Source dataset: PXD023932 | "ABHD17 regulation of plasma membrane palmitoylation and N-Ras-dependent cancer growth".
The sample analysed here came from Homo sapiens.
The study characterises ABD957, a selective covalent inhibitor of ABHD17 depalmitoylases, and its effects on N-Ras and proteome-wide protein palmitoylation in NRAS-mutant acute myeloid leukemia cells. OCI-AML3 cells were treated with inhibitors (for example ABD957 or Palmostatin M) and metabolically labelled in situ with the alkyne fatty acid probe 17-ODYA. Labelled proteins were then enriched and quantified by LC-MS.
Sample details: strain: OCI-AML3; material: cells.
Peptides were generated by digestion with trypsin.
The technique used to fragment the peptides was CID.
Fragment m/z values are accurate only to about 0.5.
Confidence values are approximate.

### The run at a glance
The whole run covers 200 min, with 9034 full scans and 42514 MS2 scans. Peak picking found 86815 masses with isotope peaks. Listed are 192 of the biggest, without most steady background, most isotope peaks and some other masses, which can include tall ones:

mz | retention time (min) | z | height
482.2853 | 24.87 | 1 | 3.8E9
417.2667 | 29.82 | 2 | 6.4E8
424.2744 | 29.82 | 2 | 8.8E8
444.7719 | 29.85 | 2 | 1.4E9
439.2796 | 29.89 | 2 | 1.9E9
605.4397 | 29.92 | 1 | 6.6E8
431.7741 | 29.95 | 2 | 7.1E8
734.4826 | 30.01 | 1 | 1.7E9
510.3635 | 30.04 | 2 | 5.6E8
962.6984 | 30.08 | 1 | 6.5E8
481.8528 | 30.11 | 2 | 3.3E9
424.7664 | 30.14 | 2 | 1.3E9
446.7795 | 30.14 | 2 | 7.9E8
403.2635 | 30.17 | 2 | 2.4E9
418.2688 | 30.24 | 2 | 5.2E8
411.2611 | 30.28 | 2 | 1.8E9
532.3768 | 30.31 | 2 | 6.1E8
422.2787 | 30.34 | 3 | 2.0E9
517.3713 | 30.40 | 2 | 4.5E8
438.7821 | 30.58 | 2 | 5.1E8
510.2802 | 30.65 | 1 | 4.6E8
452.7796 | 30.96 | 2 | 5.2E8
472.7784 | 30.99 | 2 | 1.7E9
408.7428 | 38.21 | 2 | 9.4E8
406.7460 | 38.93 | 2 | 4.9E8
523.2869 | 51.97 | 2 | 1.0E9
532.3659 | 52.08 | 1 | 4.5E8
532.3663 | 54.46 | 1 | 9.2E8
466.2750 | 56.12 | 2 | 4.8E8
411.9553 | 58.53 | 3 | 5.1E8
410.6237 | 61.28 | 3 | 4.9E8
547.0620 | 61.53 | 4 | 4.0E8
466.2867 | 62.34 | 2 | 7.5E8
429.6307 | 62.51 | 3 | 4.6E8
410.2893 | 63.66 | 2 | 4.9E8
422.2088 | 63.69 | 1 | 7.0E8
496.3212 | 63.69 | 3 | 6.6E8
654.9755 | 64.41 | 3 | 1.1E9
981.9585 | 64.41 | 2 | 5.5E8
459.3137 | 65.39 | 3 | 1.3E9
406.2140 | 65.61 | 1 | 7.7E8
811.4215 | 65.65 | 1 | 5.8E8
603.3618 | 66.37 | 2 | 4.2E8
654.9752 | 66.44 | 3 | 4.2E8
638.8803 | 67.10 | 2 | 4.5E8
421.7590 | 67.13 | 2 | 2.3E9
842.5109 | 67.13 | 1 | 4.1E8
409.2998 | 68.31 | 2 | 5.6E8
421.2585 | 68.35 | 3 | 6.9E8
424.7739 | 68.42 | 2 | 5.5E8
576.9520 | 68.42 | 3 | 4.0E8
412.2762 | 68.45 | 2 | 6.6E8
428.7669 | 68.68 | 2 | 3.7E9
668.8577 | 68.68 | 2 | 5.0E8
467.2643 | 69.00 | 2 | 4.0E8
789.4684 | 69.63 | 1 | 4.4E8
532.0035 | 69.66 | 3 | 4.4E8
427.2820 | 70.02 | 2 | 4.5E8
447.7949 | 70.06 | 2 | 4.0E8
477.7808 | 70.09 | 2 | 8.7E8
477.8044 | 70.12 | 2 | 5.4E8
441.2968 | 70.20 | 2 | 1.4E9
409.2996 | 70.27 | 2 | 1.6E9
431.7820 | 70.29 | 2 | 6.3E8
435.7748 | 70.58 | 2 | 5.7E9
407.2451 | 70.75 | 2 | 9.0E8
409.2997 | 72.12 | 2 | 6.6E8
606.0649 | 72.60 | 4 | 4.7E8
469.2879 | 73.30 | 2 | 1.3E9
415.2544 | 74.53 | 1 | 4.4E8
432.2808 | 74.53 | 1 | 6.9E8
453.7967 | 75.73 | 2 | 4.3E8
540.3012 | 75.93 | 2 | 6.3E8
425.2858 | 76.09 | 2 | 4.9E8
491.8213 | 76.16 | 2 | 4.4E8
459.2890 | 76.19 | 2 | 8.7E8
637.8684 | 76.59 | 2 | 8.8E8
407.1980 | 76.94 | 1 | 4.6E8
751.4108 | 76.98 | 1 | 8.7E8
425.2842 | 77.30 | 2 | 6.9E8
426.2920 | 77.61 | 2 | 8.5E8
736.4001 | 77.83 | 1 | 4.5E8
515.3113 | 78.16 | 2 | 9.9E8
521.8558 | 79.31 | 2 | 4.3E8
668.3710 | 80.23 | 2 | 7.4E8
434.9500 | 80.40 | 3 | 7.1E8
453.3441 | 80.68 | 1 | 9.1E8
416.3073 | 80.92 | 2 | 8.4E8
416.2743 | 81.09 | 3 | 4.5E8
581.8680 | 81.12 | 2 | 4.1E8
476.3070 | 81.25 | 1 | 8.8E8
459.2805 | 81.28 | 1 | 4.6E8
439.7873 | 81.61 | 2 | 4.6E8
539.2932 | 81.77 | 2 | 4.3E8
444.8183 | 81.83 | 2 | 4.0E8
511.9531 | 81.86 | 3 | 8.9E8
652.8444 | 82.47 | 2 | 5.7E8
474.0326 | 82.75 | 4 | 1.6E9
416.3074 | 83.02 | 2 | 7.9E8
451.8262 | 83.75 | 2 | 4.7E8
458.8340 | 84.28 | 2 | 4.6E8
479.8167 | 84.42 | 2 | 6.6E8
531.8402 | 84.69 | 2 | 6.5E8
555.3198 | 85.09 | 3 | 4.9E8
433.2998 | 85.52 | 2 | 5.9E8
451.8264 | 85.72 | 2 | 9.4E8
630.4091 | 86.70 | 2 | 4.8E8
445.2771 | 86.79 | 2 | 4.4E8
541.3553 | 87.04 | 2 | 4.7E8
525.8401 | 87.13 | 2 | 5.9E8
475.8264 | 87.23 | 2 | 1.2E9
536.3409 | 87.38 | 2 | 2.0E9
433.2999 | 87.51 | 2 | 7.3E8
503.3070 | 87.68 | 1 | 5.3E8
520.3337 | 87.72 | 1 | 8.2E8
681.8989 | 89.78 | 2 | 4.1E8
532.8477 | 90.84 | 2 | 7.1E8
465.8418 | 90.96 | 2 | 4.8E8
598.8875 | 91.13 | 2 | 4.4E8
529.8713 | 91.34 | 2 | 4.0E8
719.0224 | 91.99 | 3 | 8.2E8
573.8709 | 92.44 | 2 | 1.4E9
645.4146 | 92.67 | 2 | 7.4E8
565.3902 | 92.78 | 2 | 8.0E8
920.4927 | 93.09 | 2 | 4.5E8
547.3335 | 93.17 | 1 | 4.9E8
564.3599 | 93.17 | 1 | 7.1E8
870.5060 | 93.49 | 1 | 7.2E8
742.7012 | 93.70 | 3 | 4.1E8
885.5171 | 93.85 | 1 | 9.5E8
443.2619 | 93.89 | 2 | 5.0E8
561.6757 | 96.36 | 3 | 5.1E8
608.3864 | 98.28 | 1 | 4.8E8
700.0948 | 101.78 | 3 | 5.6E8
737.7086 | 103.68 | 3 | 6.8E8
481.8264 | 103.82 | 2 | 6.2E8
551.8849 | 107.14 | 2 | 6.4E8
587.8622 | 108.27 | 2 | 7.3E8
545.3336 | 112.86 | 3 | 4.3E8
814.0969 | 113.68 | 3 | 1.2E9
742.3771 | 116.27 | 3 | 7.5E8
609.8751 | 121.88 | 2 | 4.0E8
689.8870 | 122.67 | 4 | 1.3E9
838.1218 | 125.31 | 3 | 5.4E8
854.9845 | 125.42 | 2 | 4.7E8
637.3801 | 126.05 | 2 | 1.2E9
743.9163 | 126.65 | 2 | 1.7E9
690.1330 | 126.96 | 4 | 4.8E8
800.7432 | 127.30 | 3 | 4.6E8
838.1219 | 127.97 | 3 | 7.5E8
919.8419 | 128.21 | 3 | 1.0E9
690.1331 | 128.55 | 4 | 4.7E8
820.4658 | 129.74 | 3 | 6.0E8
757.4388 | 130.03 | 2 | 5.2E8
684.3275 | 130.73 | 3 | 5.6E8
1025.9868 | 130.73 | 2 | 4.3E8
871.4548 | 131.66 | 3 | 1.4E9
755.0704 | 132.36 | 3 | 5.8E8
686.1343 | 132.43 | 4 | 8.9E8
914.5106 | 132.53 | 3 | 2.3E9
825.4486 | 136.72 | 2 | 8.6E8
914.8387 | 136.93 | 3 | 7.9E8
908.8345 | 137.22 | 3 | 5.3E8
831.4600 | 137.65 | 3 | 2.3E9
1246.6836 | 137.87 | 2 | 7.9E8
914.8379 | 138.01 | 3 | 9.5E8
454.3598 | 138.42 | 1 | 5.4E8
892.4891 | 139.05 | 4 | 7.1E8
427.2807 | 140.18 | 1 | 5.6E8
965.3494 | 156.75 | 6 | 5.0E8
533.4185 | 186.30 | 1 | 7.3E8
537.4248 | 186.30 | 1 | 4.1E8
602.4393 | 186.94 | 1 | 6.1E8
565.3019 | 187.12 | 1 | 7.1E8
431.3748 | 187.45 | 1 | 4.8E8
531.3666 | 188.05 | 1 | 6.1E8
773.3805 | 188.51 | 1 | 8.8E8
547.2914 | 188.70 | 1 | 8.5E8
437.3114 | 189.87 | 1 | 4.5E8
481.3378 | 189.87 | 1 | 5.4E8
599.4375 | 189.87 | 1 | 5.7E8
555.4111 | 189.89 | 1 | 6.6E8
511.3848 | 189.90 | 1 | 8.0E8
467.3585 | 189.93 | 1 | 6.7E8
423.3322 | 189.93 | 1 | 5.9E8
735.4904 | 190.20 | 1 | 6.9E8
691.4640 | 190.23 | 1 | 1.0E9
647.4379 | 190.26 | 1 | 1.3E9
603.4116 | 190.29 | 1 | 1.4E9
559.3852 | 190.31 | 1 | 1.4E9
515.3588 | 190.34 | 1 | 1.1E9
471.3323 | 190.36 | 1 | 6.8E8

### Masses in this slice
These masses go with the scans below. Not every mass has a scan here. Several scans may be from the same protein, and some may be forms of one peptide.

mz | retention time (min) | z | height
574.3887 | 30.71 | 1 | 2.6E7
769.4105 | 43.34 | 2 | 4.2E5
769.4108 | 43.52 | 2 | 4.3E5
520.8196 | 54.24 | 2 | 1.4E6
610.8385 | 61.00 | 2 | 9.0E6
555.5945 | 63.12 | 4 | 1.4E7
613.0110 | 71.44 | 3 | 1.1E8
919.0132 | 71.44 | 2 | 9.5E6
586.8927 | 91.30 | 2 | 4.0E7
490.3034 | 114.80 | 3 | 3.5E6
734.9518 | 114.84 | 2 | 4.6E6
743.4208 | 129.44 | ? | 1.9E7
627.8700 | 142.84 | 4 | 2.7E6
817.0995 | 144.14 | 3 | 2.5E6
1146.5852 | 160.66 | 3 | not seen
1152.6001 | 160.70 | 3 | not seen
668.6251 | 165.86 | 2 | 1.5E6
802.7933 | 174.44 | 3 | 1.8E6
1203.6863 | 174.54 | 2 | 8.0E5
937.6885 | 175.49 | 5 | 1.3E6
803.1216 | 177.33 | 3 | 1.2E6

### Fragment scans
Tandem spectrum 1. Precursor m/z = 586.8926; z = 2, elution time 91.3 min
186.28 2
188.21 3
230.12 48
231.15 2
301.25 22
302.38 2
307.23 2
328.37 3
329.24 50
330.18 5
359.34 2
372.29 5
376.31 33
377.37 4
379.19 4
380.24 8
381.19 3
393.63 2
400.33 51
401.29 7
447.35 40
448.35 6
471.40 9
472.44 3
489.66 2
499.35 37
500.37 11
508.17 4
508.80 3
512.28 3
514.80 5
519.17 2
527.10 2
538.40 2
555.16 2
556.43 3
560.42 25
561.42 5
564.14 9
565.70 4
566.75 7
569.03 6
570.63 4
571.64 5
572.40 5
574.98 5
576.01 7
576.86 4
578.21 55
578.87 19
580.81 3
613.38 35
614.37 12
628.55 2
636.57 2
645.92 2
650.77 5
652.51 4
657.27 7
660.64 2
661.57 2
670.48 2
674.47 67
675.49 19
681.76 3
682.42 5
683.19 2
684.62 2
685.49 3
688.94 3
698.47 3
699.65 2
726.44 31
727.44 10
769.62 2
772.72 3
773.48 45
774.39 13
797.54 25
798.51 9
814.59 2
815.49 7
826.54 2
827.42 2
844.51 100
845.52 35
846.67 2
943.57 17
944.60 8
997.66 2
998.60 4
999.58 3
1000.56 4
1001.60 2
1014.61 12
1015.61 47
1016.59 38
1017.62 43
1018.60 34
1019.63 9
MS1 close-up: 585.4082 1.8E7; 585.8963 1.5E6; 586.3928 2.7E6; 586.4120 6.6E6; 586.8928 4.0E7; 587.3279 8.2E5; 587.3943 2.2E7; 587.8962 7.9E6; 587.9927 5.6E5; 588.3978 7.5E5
Peaks accounted for:
376.31: y1
447.35: y2
560.42: y3
674.47: y4
773.48: y5
844.51: y6
329.24: b1
400.33: b2
499.35: b3
613.38: b4
726.44: b5
797.54: b6
359.34: y1-NH3
301.25: a1
372.29: a2
471.40: a3
698.47: a5
578.21: precursor-H2O^2
578.87: precursor-NH3^2
377.37: y1 isotope
401.29: b2 isotope
448.35: y2 isotope
500.37: b3 isotope
561.42: y3 isotope
614.37: b4 isotope
675.49: y4 isotope
727.44: b5 isotope
774.39: y5 isotope
798.51: b6 isotope
845.52: y6 isotope
Shortlist:
* [TMT6plex]-VAVNLAK[TMT6plex] 99%

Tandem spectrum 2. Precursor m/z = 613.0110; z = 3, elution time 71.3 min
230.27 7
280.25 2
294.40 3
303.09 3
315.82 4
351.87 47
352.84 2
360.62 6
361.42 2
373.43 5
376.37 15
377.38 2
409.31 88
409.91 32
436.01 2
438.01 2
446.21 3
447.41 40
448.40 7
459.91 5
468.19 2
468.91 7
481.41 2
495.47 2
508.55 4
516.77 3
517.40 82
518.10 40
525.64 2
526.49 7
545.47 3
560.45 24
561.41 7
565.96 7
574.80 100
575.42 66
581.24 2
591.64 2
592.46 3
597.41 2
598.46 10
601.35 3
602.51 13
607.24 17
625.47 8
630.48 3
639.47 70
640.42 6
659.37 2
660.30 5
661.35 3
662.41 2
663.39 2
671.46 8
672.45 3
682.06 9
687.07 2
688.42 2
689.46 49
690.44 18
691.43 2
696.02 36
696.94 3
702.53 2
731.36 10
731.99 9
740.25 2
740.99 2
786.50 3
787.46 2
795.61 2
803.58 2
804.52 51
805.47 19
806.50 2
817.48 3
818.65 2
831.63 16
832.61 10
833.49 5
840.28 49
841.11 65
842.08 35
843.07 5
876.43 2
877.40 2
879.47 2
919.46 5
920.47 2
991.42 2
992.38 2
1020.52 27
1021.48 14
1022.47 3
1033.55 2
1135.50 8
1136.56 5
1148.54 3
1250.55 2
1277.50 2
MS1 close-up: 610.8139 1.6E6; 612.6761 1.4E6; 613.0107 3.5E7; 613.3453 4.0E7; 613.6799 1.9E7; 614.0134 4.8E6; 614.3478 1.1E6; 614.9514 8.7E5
Peaks accounted for:
376.37: y1
447.41: y2
560.45: y3
689.46: y4
804.52: y5
919.46: y6
1020.52: y7
1135.50: y8
294.40: b1^2
702.53: b2
351.87: b2^2
817.48: b3
409.31: b3^2
517.40: b5^2
1148.54: b6
574.80: b6^2
639.47: b7^2
696.02: b8^2
731.36: b9^2
671.46: y4-H2O
786.50: y5-H2O
607.24: precursor-H2O^3
377.38: y1 isotope
448.40: y2 isotope
561.41: y3 isotope
690.44: y4 isotope
787.46: y5-H2O isotope
805.47: y5 isotope
818.65: b3 isotope
920.47: y6 isotope
1021.48: y7 isotope
1136.56: y8 isotope
Shortlist:
* [TMT6plex]-K[TMT6plex]DDTDDEIAK[TMT6plex] 99%

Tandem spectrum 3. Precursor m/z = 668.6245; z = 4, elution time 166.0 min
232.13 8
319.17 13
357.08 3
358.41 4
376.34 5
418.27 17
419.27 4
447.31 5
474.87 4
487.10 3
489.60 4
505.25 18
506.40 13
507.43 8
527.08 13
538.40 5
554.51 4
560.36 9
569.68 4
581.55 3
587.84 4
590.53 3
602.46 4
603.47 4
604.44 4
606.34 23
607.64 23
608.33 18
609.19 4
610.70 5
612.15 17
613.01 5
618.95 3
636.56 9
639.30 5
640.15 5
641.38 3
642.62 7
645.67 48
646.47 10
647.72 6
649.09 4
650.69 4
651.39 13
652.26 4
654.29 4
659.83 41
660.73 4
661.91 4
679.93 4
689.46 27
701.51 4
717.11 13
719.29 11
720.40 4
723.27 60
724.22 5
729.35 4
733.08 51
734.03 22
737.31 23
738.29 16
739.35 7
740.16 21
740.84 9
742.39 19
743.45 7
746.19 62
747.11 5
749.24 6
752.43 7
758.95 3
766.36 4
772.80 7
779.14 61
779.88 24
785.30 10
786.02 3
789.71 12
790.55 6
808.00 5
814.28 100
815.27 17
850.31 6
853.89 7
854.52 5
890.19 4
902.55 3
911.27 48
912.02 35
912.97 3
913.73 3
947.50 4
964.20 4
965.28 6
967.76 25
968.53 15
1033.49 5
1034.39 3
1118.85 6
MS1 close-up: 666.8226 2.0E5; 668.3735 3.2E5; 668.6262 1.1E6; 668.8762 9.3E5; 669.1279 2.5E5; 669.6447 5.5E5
Peaks accounted for:
232.13: y2
319.17: y3
418.27: y4
505.25: y5
606.34: y6
737.31: y7
850.31: y8
612.15: b9^2
733.08: b11^2
789.71: b12^2
911.27: b14^2
967.76: b15^2
719.29: y7-H2O
947.50: y9-H2O
419.27: y4 isotope
Shortlist:
* [TMT6plex]-TLRDPSLPLLELQDIMTSVSGR selected as M+1 98%

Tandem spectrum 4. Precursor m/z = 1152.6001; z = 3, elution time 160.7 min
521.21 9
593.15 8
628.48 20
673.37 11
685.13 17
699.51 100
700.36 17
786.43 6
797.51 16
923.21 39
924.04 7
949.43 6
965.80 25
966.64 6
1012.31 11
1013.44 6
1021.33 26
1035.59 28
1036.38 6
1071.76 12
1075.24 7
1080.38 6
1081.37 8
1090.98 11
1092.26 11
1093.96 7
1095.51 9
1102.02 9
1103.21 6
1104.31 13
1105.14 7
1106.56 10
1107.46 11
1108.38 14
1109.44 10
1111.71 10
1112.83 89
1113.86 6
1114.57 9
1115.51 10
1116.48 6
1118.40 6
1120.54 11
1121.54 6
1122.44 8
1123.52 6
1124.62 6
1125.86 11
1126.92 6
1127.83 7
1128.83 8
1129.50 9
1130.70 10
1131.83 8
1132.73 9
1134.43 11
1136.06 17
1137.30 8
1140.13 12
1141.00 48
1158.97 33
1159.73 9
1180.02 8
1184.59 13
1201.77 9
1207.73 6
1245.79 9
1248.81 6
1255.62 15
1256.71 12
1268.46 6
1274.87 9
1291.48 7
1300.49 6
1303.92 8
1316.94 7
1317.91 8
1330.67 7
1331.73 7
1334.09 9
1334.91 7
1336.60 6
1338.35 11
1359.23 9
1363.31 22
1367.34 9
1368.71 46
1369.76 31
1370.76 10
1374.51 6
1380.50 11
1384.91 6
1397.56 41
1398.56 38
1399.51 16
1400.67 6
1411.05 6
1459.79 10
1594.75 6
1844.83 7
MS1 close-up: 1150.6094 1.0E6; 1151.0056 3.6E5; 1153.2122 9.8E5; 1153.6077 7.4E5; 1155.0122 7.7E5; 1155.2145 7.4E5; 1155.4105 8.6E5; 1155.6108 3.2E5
Peaks accounted for:
521.21: y4
949.43: y8
1080.38: y9
1300.49: y11
1397.56: y12
699.51: y12^2
1184.59: b8
1255.62: b9
628.48: b9^2
1368.71: b10
1844.83: b14
923.21: b14^2
1106.56: b18^2
1367.34: b22^2
1380.50: y12-NH3
1090.98: y19-H2O^2
1256.71: b9 isotope
1369.76: b10 isotope
1398.56: y12 isotope
Shortlist:
* [TMT6plex]-WIDTQVVLALPYDTP[Oxidation]VPGYMNNTVNTMR selected as M+2 20%
* [TMT6plex]-WIDTQVVLALP[Oxidation]YDTPVPGYMNNTVNTMR selected as M+2 10%
* [TMT6plex]-WIDTQVVLALPYDTPVPGYM[Oxidation]NN[Deamidated]TVNTMR selected as M+1 5%
* [TMT6plex]-WIDTQVVLALPYDTPVPGYM[Oxidation]NNTVNTMR selected as M+2 5%
* another sequence or form 60%

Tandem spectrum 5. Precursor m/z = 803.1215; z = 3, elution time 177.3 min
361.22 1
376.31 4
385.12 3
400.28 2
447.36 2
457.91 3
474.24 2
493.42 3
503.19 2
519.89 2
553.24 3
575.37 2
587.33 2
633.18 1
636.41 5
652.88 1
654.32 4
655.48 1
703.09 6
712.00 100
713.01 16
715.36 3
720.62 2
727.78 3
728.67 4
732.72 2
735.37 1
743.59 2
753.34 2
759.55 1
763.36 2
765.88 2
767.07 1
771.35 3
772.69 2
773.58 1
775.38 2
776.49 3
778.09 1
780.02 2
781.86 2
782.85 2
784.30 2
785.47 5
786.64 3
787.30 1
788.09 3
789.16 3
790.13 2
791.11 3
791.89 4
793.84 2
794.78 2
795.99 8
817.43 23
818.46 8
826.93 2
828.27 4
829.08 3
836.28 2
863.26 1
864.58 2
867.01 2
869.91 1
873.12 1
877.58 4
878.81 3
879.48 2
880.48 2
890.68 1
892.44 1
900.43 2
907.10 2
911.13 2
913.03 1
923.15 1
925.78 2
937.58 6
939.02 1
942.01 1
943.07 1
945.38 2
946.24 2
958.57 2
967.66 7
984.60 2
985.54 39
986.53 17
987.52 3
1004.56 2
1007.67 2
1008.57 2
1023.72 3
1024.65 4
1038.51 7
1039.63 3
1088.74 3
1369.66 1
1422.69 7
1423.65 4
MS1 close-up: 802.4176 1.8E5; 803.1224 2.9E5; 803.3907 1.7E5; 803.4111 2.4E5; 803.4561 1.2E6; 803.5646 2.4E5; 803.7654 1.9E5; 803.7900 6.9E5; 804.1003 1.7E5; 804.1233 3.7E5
Peaks accounted for:
587.33: y5
715.36: y6
1038.51: y9
1422.69: y13
712.00: y13^2
795.99: y15^2
877.58: y16^2
553.24: b3
654.32: b4
817.43: b5
985.54: b7
636.41: b4-H2O
655.48: b4 isotope
818.46: b5 isotope
986.53: b7 isotope
1039.63: y9 isotope
1423.65: y13 isotope
Shortlist:
* [TMT6plex]-LPLTYPAPN[Deamidated]GDPILQLLEGR 90%

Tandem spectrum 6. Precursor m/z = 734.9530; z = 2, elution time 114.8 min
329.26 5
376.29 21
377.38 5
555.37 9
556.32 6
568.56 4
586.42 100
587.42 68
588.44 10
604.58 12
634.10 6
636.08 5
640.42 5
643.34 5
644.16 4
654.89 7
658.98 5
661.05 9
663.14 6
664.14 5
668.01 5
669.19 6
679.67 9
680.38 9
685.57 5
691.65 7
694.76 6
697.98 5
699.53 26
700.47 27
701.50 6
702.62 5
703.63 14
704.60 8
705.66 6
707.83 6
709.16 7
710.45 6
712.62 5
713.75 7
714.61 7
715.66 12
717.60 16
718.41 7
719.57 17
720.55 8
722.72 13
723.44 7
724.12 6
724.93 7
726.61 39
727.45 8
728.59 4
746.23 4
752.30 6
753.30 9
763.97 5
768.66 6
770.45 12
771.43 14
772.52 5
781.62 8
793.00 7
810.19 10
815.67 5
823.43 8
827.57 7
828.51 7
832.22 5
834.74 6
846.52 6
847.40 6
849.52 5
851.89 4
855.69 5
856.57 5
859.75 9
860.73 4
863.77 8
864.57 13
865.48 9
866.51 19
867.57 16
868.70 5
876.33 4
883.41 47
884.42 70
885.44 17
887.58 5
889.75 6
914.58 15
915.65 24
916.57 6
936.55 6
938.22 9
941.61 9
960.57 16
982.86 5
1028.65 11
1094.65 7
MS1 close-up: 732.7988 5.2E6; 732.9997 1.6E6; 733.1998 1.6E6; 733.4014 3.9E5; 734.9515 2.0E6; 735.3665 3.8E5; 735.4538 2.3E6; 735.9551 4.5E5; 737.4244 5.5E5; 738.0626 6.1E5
Peaks accounted for:
376.29: y1
586.42: y3
699.53: y4
827.57: y5
914.58: y6
329.26: b3
555.37: b5
770.45: b7
883.41: b8
752.30: b7-H2O
753.30: b7-NH3
866.51: b8-NH3
377.38: y1 isotope
Shortlist:
* AQEILSQLPIK[TMT6plex] 99%

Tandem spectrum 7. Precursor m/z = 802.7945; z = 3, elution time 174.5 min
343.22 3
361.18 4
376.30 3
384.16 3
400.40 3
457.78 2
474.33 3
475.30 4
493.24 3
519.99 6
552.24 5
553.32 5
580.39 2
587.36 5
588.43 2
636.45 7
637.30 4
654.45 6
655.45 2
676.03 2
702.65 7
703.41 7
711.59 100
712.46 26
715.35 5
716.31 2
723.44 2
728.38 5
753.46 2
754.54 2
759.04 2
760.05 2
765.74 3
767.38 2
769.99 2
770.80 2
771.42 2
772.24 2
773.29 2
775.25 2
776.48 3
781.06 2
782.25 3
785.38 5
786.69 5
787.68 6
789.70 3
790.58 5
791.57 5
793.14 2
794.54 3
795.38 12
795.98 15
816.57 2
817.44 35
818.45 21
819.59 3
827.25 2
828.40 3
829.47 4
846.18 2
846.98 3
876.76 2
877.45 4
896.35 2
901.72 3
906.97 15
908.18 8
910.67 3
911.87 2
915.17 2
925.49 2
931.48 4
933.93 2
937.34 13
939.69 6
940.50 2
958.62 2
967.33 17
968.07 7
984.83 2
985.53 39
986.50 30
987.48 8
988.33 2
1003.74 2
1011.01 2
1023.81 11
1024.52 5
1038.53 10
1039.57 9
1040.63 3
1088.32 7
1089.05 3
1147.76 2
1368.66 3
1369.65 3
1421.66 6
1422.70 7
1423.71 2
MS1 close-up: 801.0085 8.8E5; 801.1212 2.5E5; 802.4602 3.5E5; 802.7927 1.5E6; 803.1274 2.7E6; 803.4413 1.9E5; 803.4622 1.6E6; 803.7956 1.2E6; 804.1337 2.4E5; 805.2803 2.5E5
Relative to scan 5, the neutral mass is about 0.98 Da lighter. Recurring here: that scan's b4, b5, b7, y5, y6, y9 and y13^2.
Peaks accounted for:
361.18: y3
587.36: y5
715.35: y6
828.40: y7
1038.53: y9
1421.66: y13
711.59: y13^2
795.38: y15^2
343.22: b1
654.45: b4
817.44: b5
985.53: b7
1368.66: b11
967.33: b16^2
588.43: y5 isotope
655.45: b4 isotope
716.31: y6 isotope
818.45: b5 isotope
986.50: b7 isotope
1369.65: b11 isotope
Shortlist:
* [TMT6plex]-LPLTYPAPNGDPILQLLEGR 99%

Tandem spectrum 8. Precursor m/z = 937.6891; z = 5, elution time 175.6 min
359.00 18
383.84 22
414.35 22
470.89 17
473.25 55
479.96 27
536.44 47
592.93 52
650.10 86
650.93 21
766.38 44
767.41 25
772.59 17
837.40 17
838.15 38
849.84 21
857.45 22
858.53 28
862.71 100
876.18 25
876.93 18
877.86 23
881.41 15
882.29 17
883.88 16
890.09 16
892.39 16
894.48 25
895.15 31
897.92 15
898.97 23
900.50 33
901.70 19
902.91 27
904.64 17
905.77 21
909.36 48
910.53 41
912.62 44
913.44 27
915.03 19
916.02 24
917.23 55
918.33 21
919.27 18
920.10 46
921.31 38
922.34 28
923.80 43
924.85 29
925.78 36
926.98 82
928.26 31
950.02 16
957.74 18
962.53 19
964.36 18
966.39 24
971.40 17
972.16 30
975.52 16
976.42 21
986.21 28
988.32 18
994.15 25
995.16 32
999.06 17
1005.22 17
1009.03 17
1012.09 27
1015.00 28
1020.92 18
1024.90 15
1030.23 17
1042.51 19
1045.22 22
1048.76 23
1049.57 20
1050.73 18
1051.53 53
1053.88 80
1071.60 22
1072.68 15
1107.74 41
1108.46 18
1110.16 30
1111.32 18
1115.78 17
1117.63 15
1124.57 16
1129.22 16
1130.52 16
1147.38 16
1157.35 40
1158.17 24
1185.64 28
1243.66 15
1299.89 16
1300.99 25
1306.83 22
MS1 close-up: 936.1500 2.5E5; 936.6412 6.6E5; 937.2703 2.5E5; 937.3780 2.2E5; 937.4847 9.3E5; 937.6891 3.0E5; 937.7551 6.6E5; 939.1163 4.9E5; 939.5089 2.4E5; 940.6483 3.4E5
Peaks accounted for:
473.25: y4
766.38: y7
1243.66: y11
1185.64: y22^2
479.96: b6^2
1071.60: b7
536.44: b7^2
592.93: b8^2
650.10: b9^2
1107.74: b17^2
1157.35: b18^2
767.41: y7 isotope
1072.68: b7 isotope
Shortlist:
* [TMT6plex]-THLYTLILNPDNSFEILVDQSVVNSGNLLNDM[Oxidation]TPPVNPSR selected as M+2 85%
* another sequence or form 15%

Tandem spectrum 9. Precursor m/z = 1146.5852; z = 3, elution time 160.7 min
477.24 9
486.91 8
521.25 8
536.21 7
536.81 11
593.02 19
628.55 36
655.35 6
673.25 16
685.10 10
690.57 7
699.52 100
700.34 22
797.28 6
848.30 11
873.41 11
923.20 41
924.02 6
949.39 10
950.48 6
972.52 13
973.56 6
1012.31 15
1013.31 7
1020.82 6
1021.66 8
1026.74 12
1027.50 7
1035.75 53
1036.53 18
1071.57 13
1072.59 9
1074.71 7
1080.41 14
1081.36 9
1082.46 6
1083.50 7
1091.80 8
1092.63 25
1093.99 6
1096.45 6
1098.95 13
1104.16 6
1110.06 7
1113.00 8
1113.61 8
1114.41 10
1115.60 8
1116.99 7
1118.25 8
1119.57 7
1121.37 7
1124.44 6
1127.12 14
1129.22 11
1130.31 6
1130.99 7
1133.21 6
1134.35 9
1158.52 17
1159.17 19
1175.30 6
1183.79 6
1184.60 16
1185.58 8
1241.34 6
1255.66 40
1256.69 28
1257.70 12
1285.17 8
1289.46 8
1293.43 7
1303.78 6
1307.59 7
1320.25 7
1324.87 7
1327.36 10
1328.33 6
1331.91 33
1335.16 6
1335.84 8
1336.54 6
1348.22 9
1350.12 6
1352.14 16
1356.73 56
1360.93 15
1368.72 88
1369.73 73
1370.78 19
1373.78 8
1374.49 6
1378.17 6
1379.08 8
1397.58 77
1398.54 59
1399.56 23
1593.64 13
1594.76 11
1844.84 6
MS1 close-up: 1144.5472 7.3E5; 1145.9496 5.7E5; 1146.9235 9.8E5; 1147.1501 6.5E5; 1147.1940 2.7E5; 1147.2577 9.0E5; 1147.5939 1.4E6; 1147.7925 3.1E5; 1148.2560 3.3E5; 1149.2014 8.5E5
Peaks accounted for:
521.25: y4
949.39: y8
1080.41: y9
1397.58: y12
699.52: y12^2
1593.64: y14
797.28: y14^2
848.30: y15^2
1035.75: y18^2
873.41: b5
972.52: b6
1071.57: b7
1184.60: b8
593.02: b8^2
1255.66: b9
628.55: b9^2
1368.72: b10
1844.84: b14
923.20: b14^2
1350.12: b22-H2O^2
950.48: y8 isotope
973.56: b6 isotope
1072.59: b7 isotope
1081.36: y9 isotope
1185.58: b8 isotope
1256.69: b9 isotope
1369.73: b10 isotope
1398.54: y12 isotope
1594.76: y14 isotope
Shortlist:
* [TMT6plex]-WIDTQVVLALPYDTPVPGYMNNTVNTMR 90%

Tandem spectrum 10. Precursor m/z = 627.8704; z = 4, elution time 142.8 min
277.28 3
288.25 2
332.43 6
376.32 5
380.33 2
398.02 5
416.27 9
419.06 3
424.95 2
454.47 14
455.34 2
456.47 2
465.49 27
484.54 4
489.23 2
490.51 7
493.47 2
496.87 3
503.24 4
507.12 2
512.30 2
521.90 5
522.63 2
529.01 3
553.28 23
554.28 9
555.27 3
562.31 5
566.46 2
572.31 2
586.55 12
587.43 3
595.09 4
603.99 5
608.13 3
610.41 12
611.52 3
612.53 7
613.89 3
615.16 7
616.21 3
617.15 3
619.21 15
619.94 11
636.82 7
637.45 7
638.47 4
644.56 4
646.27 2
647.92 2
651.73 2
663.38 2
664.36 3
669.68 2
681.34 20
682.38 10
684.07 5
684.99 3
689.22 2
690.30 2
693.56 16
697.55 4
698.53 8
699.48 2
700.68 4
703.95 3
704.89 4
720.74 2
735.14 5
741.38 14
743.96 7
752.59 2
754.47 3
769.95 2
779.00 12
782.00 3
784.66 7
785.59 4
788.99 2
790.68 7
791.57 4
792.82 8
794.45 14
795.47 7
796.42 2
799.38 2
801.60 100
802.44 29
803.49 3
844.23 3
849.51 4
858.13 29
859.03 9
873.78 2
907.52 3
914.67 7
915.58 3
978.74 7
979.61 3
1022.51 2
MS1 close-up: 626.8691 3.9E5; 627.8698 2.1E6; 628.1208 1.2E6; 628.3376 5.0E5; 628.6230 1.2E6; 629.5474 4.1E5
Peaks accounted for:
288.25: y2
416.27: y3
553.28: y4
681.34: y5
794.45: y6
907.52: y7
454.47: y7^2
1022.51: y8
619.21: y10^2
465.49: b4^2
586.55: b6^2
693.56: b8^2
801.60: b10^2
858.13: b11^2
741.38: b15^3
779.00: b16^3
663.38: y5-H2O
554.28: y4 isotope
682.38: y5 isotope
795.47: y6 isotope
Shortlist:
* [TMT6plex]-NK[TMT6plex]LDLETLTDILQHQIR 99%

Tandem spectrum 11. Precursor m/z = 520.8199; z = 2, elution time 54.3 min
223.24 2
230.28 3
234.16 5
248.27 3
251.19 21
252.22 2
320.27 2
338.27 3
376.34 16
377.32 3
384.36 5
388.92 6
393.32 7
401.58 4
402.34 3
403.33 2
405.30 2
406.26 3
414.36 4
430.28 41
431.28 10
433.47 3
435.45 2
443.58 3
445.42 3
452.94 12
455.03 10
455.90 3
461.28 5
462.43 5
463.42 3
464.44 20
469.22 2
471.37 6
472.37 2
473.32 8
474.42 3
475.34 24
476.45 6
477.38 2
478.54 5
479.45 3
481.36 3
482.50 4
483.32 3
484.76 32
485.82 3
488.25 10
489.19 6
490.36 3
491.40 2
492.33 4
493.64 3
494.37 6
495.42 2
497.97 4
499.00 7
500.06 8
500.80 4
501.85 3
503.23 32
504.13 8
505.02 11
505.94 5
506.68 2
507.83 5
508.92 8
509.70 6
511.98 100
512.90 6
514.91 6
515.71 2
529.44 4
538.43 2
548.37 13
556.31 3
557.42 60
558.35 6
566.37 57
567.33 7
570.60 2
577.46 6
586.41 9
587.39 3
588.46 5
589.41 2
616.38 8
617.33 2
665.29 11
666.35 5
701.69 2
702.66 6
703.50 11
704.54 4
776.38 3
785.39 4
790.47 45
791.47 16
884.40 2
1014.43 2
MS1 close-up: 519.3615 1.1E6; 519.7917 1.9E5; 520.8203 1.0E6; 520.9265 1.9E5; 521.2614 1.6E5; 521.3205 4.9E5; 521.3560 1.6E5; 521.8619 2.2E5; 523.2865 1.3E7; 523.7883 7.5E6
Peaks accounted for:
376.34: y1
475.34: y2
588.46: y3
703.50: y4
790.47: y5
464.44: y6^2
251.19: b2
338.27: b3
566.37: b5
665.29: b6
320.27: b3-H2O
548.37: b5-H2O
223.24: a2
511.98: precursor-H2O^2
377.32: y1 isotope
476.45: y2 isotope
567.33: b5 isotope
589.41: y3 isotope
666.35: b6 isotope
704.54: y4 isotope
791.47: y5 isotope
Shortlist:
* IHSDIVK[TMT6plex] 99%

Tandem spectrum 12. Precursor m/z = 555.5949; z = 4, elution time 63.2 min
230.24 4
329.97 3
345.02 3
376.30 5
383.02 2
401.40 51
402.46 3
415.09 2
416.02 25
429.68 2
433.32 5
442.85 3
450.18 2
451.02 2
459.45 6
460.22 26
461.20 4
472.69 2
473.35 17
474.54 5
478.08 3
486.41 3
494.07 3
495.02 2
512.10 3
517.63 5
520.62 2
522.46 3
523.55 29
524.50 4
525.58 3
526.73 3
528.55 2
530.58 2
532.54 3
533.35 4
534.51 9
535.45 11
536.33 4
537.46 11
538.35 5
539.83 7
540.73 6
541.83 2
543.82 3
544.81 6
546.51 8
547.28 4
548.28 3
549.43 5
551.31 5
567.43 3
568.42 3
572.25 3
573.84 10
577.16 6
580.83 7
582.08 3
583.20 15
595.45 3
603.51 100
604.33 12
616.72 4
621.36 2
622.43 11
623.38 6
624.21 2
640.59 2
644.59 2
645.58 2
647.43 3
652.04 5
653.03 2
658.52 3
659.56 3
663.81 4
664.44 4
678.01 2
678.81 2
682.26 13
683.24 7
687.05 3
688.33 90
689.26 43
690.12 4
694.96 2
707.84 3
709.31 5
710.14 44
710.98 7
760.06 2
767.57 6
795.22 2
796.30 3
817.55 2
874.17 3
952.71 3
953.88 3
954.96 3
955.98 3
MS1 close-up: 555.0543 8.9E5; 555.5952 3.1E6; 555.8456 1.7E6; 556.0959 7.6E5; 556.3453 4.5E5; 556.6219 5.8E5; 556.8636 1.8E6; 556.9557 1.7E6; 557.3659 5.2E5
Peaks accounted for:
376.30: y1
473.35: y2
416.02: y3^2
573.84: y7^2
710.14: y11^2
401.40: b3^2
537.46: b7^2
583.20: b12^3
474.54: y2 isotope
Shortlist:
* [TMT6plex]-K[TMT6plex]VDGGGTSAASK[TMT6plex]PK[TMT6plex] 99%

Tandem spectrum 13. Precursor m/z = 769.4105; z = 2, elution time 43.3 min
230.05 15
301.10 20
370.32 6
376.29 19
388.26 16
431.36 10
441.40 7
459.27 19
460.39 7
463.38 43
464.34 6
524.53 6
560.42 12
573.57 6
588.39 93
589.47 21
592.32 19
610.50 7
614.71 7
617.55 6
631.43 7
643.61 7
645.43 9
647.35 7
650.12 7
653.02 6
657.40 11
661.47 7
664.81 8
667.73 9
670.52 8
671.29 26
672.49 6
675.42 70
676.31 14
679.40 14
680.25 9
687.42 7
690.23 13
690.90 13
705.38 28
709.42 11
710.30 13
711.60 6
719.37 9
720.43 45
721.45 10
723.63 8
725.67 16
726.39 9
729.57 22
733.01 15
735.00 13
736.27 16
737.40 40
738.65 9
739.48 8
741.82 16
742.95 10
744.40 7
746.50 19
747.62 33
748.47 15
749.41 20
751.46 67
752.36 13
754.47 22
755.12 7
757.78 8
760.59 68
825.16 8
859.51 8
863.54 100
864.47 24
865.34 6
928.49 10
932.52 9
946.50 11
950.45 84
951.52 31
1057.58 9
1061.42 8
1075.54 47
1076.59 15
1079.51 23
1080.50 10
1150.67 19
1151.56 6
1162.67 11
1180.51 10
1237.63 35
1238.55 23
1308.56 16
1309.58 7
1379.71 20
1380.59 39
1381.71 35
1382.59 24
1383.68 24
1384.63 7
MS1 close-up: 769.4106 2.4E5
Peaks accounted for:
376.29: y1
463.38: y2
592.32: y3
679.40: y4
863.54: y6
950.45: y7
1079.51: y8
1150.67: y9
1237.63: y10
301.10: b1
388.26: b2
459.27: b3
588.39: b4
675.42: b5
859.51: b7
946.50: b8
1075.54: b9
1162.67: b10
661.47: y4-H2O
749.41: y5-NH3
932.52: y7-H2O
610.50: y10-H2O^2
370.32: b2-H2O
441.40: b3-H2O
657.40: b5-H2O
754.47: b6-H2O
928.49: b8-H2O
1057.58: b9-H2O
431.36: a3
560.42: a4
647.35: a5
744.40: a6
760.59: precursor-H2O^2
460.39: b3 isotope
464.34: y2 isotope
589.47: b4 isotope
676.31: b5 isotope
864.47: y6 isotope
951.52: y7 isotope
1076.59: b9 isotope
1080.50: y8 isotope
1151.56: y9 isotope
1238.55: y10 isotope
Shortlist:
* [TMT6plex]-ASAESPSSESK[TMT6plex] 99%

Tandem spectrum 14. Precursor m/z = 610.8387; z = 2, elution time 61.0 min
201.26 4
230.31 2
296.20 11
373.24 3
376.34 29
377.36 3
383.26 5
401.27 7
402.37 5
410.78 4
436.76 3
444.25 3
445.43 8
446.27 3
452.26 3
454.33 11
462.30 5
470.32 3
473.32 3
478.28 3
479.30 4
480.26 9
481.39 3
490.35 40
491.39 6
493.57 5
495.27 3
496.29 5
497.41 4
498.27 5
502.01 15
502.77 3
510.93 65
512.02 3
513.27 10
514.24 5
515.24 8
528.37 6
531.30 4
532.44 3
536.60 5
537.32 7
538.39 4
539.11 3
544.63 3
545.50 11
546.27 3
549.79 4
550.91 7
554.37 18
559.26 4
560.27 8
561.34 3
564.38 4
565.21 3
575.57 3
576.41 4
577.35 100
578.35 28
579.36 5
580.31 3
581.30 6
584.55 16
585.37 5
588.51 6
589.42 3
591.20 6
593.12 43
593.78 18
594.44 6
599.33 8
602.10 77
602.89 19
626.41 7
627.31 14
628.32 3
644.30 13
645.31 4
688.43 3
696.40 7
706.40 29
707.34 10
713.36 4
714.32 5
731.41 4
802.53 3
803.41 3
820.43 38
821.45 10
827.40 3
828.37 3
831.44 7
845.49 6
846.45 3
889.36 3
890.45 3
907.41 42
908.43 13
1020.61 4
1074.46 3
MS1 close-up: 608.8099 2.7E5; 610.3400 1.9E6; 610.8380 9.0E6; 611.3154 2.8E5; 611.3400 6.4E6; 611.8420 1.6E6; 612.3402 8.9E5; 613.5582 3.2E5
Peaks accounted for:
376.34: y1
490.35: y2
577.35: y3
706.40: y4
820.43: y5
907.41: y6
454.33: y6^2
1020.61: y7
510.93: y7^2
554.37: y8^2
401.27: b4
515.24: b5
644.30: b6
731.41: b7
845.49: b8
473.32: y2-NH3
688.43: y4-H2O
802.53: y5-H2O
803.41: y5-NH3
890.45: y6-NH3
502.01: y7-H2O^2
545.50: y8-H2O^2
296.20: b3-H2O
383.26: b4-H2O
498.27: b5-NH3
626.41: b6-H2O
627.31: b6-NH3
713.36: b7-H2O
714.32: b7-NH3
827.40: b8-H2O
828.37: b8-NH3
602.10: precursor-H2O^2
377.36: y1 isotope
491.39: y2 isotope
578.35: y3 isotope
628.32: b6-NH3 isotope
645.31: b6 isotope
707.34: y4 isotope
821.45: y5 isotope
846.45: b8 isotope
908.43: y6 isotope
Shortlist:
* ISLSNESNK[TMT6plex] 99%

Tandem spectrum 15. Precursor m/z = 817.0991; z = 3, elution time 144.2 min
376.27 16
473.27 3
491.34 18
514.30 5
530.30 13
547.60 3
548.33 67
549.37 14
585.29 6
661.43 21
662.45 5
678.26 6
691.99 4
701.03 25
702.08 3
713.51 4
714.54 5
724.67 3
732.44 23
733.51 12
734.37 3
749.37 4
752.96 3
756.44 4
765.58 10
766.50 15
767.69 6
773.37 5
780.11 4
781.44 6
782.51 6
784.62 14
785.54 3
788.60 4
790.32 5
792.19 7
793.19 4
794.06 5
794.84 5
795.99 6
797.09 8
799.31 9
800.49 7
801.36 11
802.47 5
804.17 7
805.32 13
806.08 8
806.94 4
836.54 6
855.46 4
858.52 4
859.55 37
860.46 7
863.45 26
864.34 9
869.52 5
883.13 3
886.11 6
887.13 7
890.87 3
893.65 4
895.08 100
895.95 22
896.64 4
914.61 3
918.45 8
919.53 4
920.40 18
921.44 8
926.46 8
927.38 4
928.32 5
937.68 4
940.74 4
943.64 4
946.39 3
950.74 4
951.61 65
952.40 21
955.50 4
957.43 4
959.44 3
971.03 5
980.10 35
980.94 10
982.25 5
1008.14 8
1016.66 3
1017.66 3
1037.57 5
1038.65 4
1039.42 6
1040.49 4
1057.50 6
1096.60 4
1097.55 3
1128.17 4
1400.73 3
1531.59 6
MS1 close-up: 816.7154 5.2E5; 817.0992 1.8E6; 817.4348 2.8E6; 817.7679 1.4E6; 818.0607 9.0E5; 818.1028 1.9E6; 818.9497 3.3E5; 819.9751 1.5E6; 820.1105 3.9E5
Peaks accounted for:
376.27: y1
491.34: y2
548.33: y3
661.43: y4
918.45: y6
765.58: y12^2
794.06: y13^2
514.30: b3
585.29: b4
863.45: b6
920.40: b7
1017.66: b8
1400.73: b12
701.03: b12^2
766.50: b13^2
895.08: b15^2
951.61: b16^2
980.10: b17^2
473.27: y2-H2O
530.30: y3-H2O
1096.60: b9-H2O
732.44: y5 or b5
859.55: y14^2 or b14^2
549.37: y3 isotope
662.45: y4 isotope
864.34: b6 isotope
919.53: y6 isotope
921.44: b7 isotope
Shortlist:
* [TMT6plex]-NGIAFMGPPSQAMWALGDK[TMT6plex] 99%

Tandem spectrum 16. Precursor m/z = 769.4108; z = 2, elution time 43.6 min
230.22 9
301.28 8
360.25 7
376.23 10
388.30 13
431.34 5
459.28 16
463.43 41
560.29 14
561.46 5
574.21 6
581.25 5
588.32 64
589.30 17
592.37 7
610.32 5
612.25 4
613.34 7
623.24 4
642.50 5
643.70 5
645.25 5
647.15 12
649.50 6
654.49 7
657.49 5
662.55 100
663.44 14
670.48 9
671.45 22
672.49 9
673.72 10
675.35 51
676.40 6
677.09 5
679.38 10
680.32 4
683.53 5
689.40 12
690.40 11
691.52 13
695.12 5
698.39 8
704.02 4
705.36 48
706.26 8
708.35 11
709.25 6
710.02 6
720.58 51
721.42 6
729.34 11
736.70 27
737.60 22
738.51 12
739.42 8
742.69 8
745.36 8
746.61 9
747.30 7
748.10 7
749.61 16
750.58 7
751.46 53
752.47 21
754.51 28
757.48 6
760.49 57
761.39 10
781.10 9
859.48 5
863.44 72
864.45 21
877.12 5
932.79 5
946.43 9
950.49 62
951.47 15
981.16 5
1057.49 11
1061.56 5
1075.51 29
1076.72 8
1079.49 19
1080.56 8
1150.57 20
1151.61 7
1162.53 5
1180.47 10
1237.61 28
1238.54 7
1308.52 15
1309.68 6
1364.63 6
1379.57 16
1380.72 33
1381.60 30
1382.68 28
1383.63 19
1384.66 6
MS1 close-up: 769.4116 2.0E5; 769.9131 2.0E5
The same precursor as scan 13 and at about the same time. Shared peaks include that scan's y2, y3, y4, y6, y7, y8, y9 and y10.
Peaks accounted for:
376.23: y1
463.43: y2
592.37: y3
679.38: y4
863.44: y6
950.49: y7
1079.49: y8
1150.57: y9
1237.61: y10
301.28: b1
388.30: b2
459.28: b3
588.32: b4
675.35: b5
859.48: b7
946.43: b8
1075.51: b9
1162.53: b10
1061.56: y8-H2O
1057.49: b9-H2O
360.25: a2
431.34: a3
560.29: a4
760.49: precursor-H2O^2
589.30: b4 isotope
676.40: b5 isotope
680.32: y4 isotope
864.45: y6 isotope
951.47: y7 isotope
1080.56: y8 isotope
1151.61: y9 isotope
1238.54: y10 isotope
Shortlist:
* [TMT6plex]-ASAESPSSESK[TMT6plex] 99%

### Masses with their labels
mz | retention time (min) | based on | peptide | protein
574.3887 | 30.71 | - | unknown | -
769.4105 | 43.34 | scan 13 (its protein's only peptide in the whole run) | [TMT6plex]-ASAESPSSESK[TMT6plex] | PIK3CG (rests on one peptide)
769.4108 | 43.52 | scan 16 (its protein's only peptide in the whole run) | [TMT6plex]-ASAESPSSESK[TMT6plex] | PIK3CG (rests on one peptide)
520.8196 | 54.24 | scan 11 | IHSDIVK[TMT6plex] | PYGL
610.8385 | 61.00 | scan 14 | ISLSNESNK[TMT6plex] | PYGL
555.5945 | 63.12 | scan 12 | [TMT6plex]-K[TMT6plex]VDGGGTSAASK[TMT6plex]PK[TMT6plex] | GPR108
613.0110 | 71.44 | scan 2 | [TMT6plex]-K[TMT6plex]DDTDDEIAK[TMT6plex] | CANX
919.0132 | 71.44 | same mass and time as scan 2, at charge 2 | [TMT6plex]-K[TMT6plex]DDTDDEIAK[TMT6plex] | CANX
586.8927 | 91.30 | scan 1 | [TMT6plex]-VAVNLAK[TMT6plex] | GPR108
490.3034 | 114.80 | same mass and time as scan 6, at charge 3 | AQEILSQLPIK[TMT6plex] | GLRX
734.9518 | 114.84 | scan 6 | AQEILSQLPIK[TMT6plex] | GLRX
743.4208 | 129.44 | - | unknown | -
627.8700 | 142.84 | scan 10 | [TMT6plex]-NK[TMT6plex]LDLETLTDILQHQIR | NAT1
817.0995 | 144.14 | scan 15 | [TMT6plex]-NGIAFMGPPSQAMWALGDK[TMT6plex] | ACACA
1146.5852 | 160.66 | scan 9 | [TMT6plex]-WIDTQVVLALPYDTPVPGYMNNTVNTMR | PYGL
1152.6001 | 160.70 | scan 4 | [TMT6plex]-WIDTQVVLALPYDTP[Oxidation]VPGYMNNTVNTMR selected as M+2 (only a guess) | PYGL, if the peptide is right
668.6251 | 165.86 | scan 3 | [TMT6plex]-TLRDPSLPLLELQDIMTSVSGR selected as M+1 | ACACA
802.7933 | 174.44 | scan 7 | [TMT6plex]-LPLTYPAPNGDPILQLLEGR | UNC13D
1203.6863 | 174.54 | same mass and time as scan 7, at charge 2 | [TMT6plex]-LPLTYPAPNGDPILQLLEGR | UNC13D
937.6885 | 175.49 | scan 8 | [TMT6plex]-THLYTLILNPDNSFEILVDQSVVNSGNLLNDM[Oxidation]TPPVNPSR selected as M+2 | CANX
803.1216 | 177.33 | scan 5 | [TMT6plex]-LPLTYPAPN[Deamidated]GDPILQLLEGR | UNC13D

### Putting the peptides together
- Scans 1 and 12: 2 peptides of Protein GPR108 (GPR108, Q9NPR9). These scans cover residues 163-176 and 434-440 of its 543 residues.
- Scans 2 and 8: 2 peptides of Calnexin (CANX, P27824). These scans cover residues 90-99 and 235-274 of its 592 residues.
- Scans 3 and 15: 2 peptides of Acetyl-CoA carboxylase 1 (ACACA, Q13085). These scans cover residues 225-243 and 888-909 of its 2346 residues.
- Scans 9, 11 and 14: 3 peptides of Glycogen phosphorylase, liver form (PYGL, P06737). These scans cover residues 216-243, 459-465 and 835-843 of its 847 residues. Scan 4 may belong here too.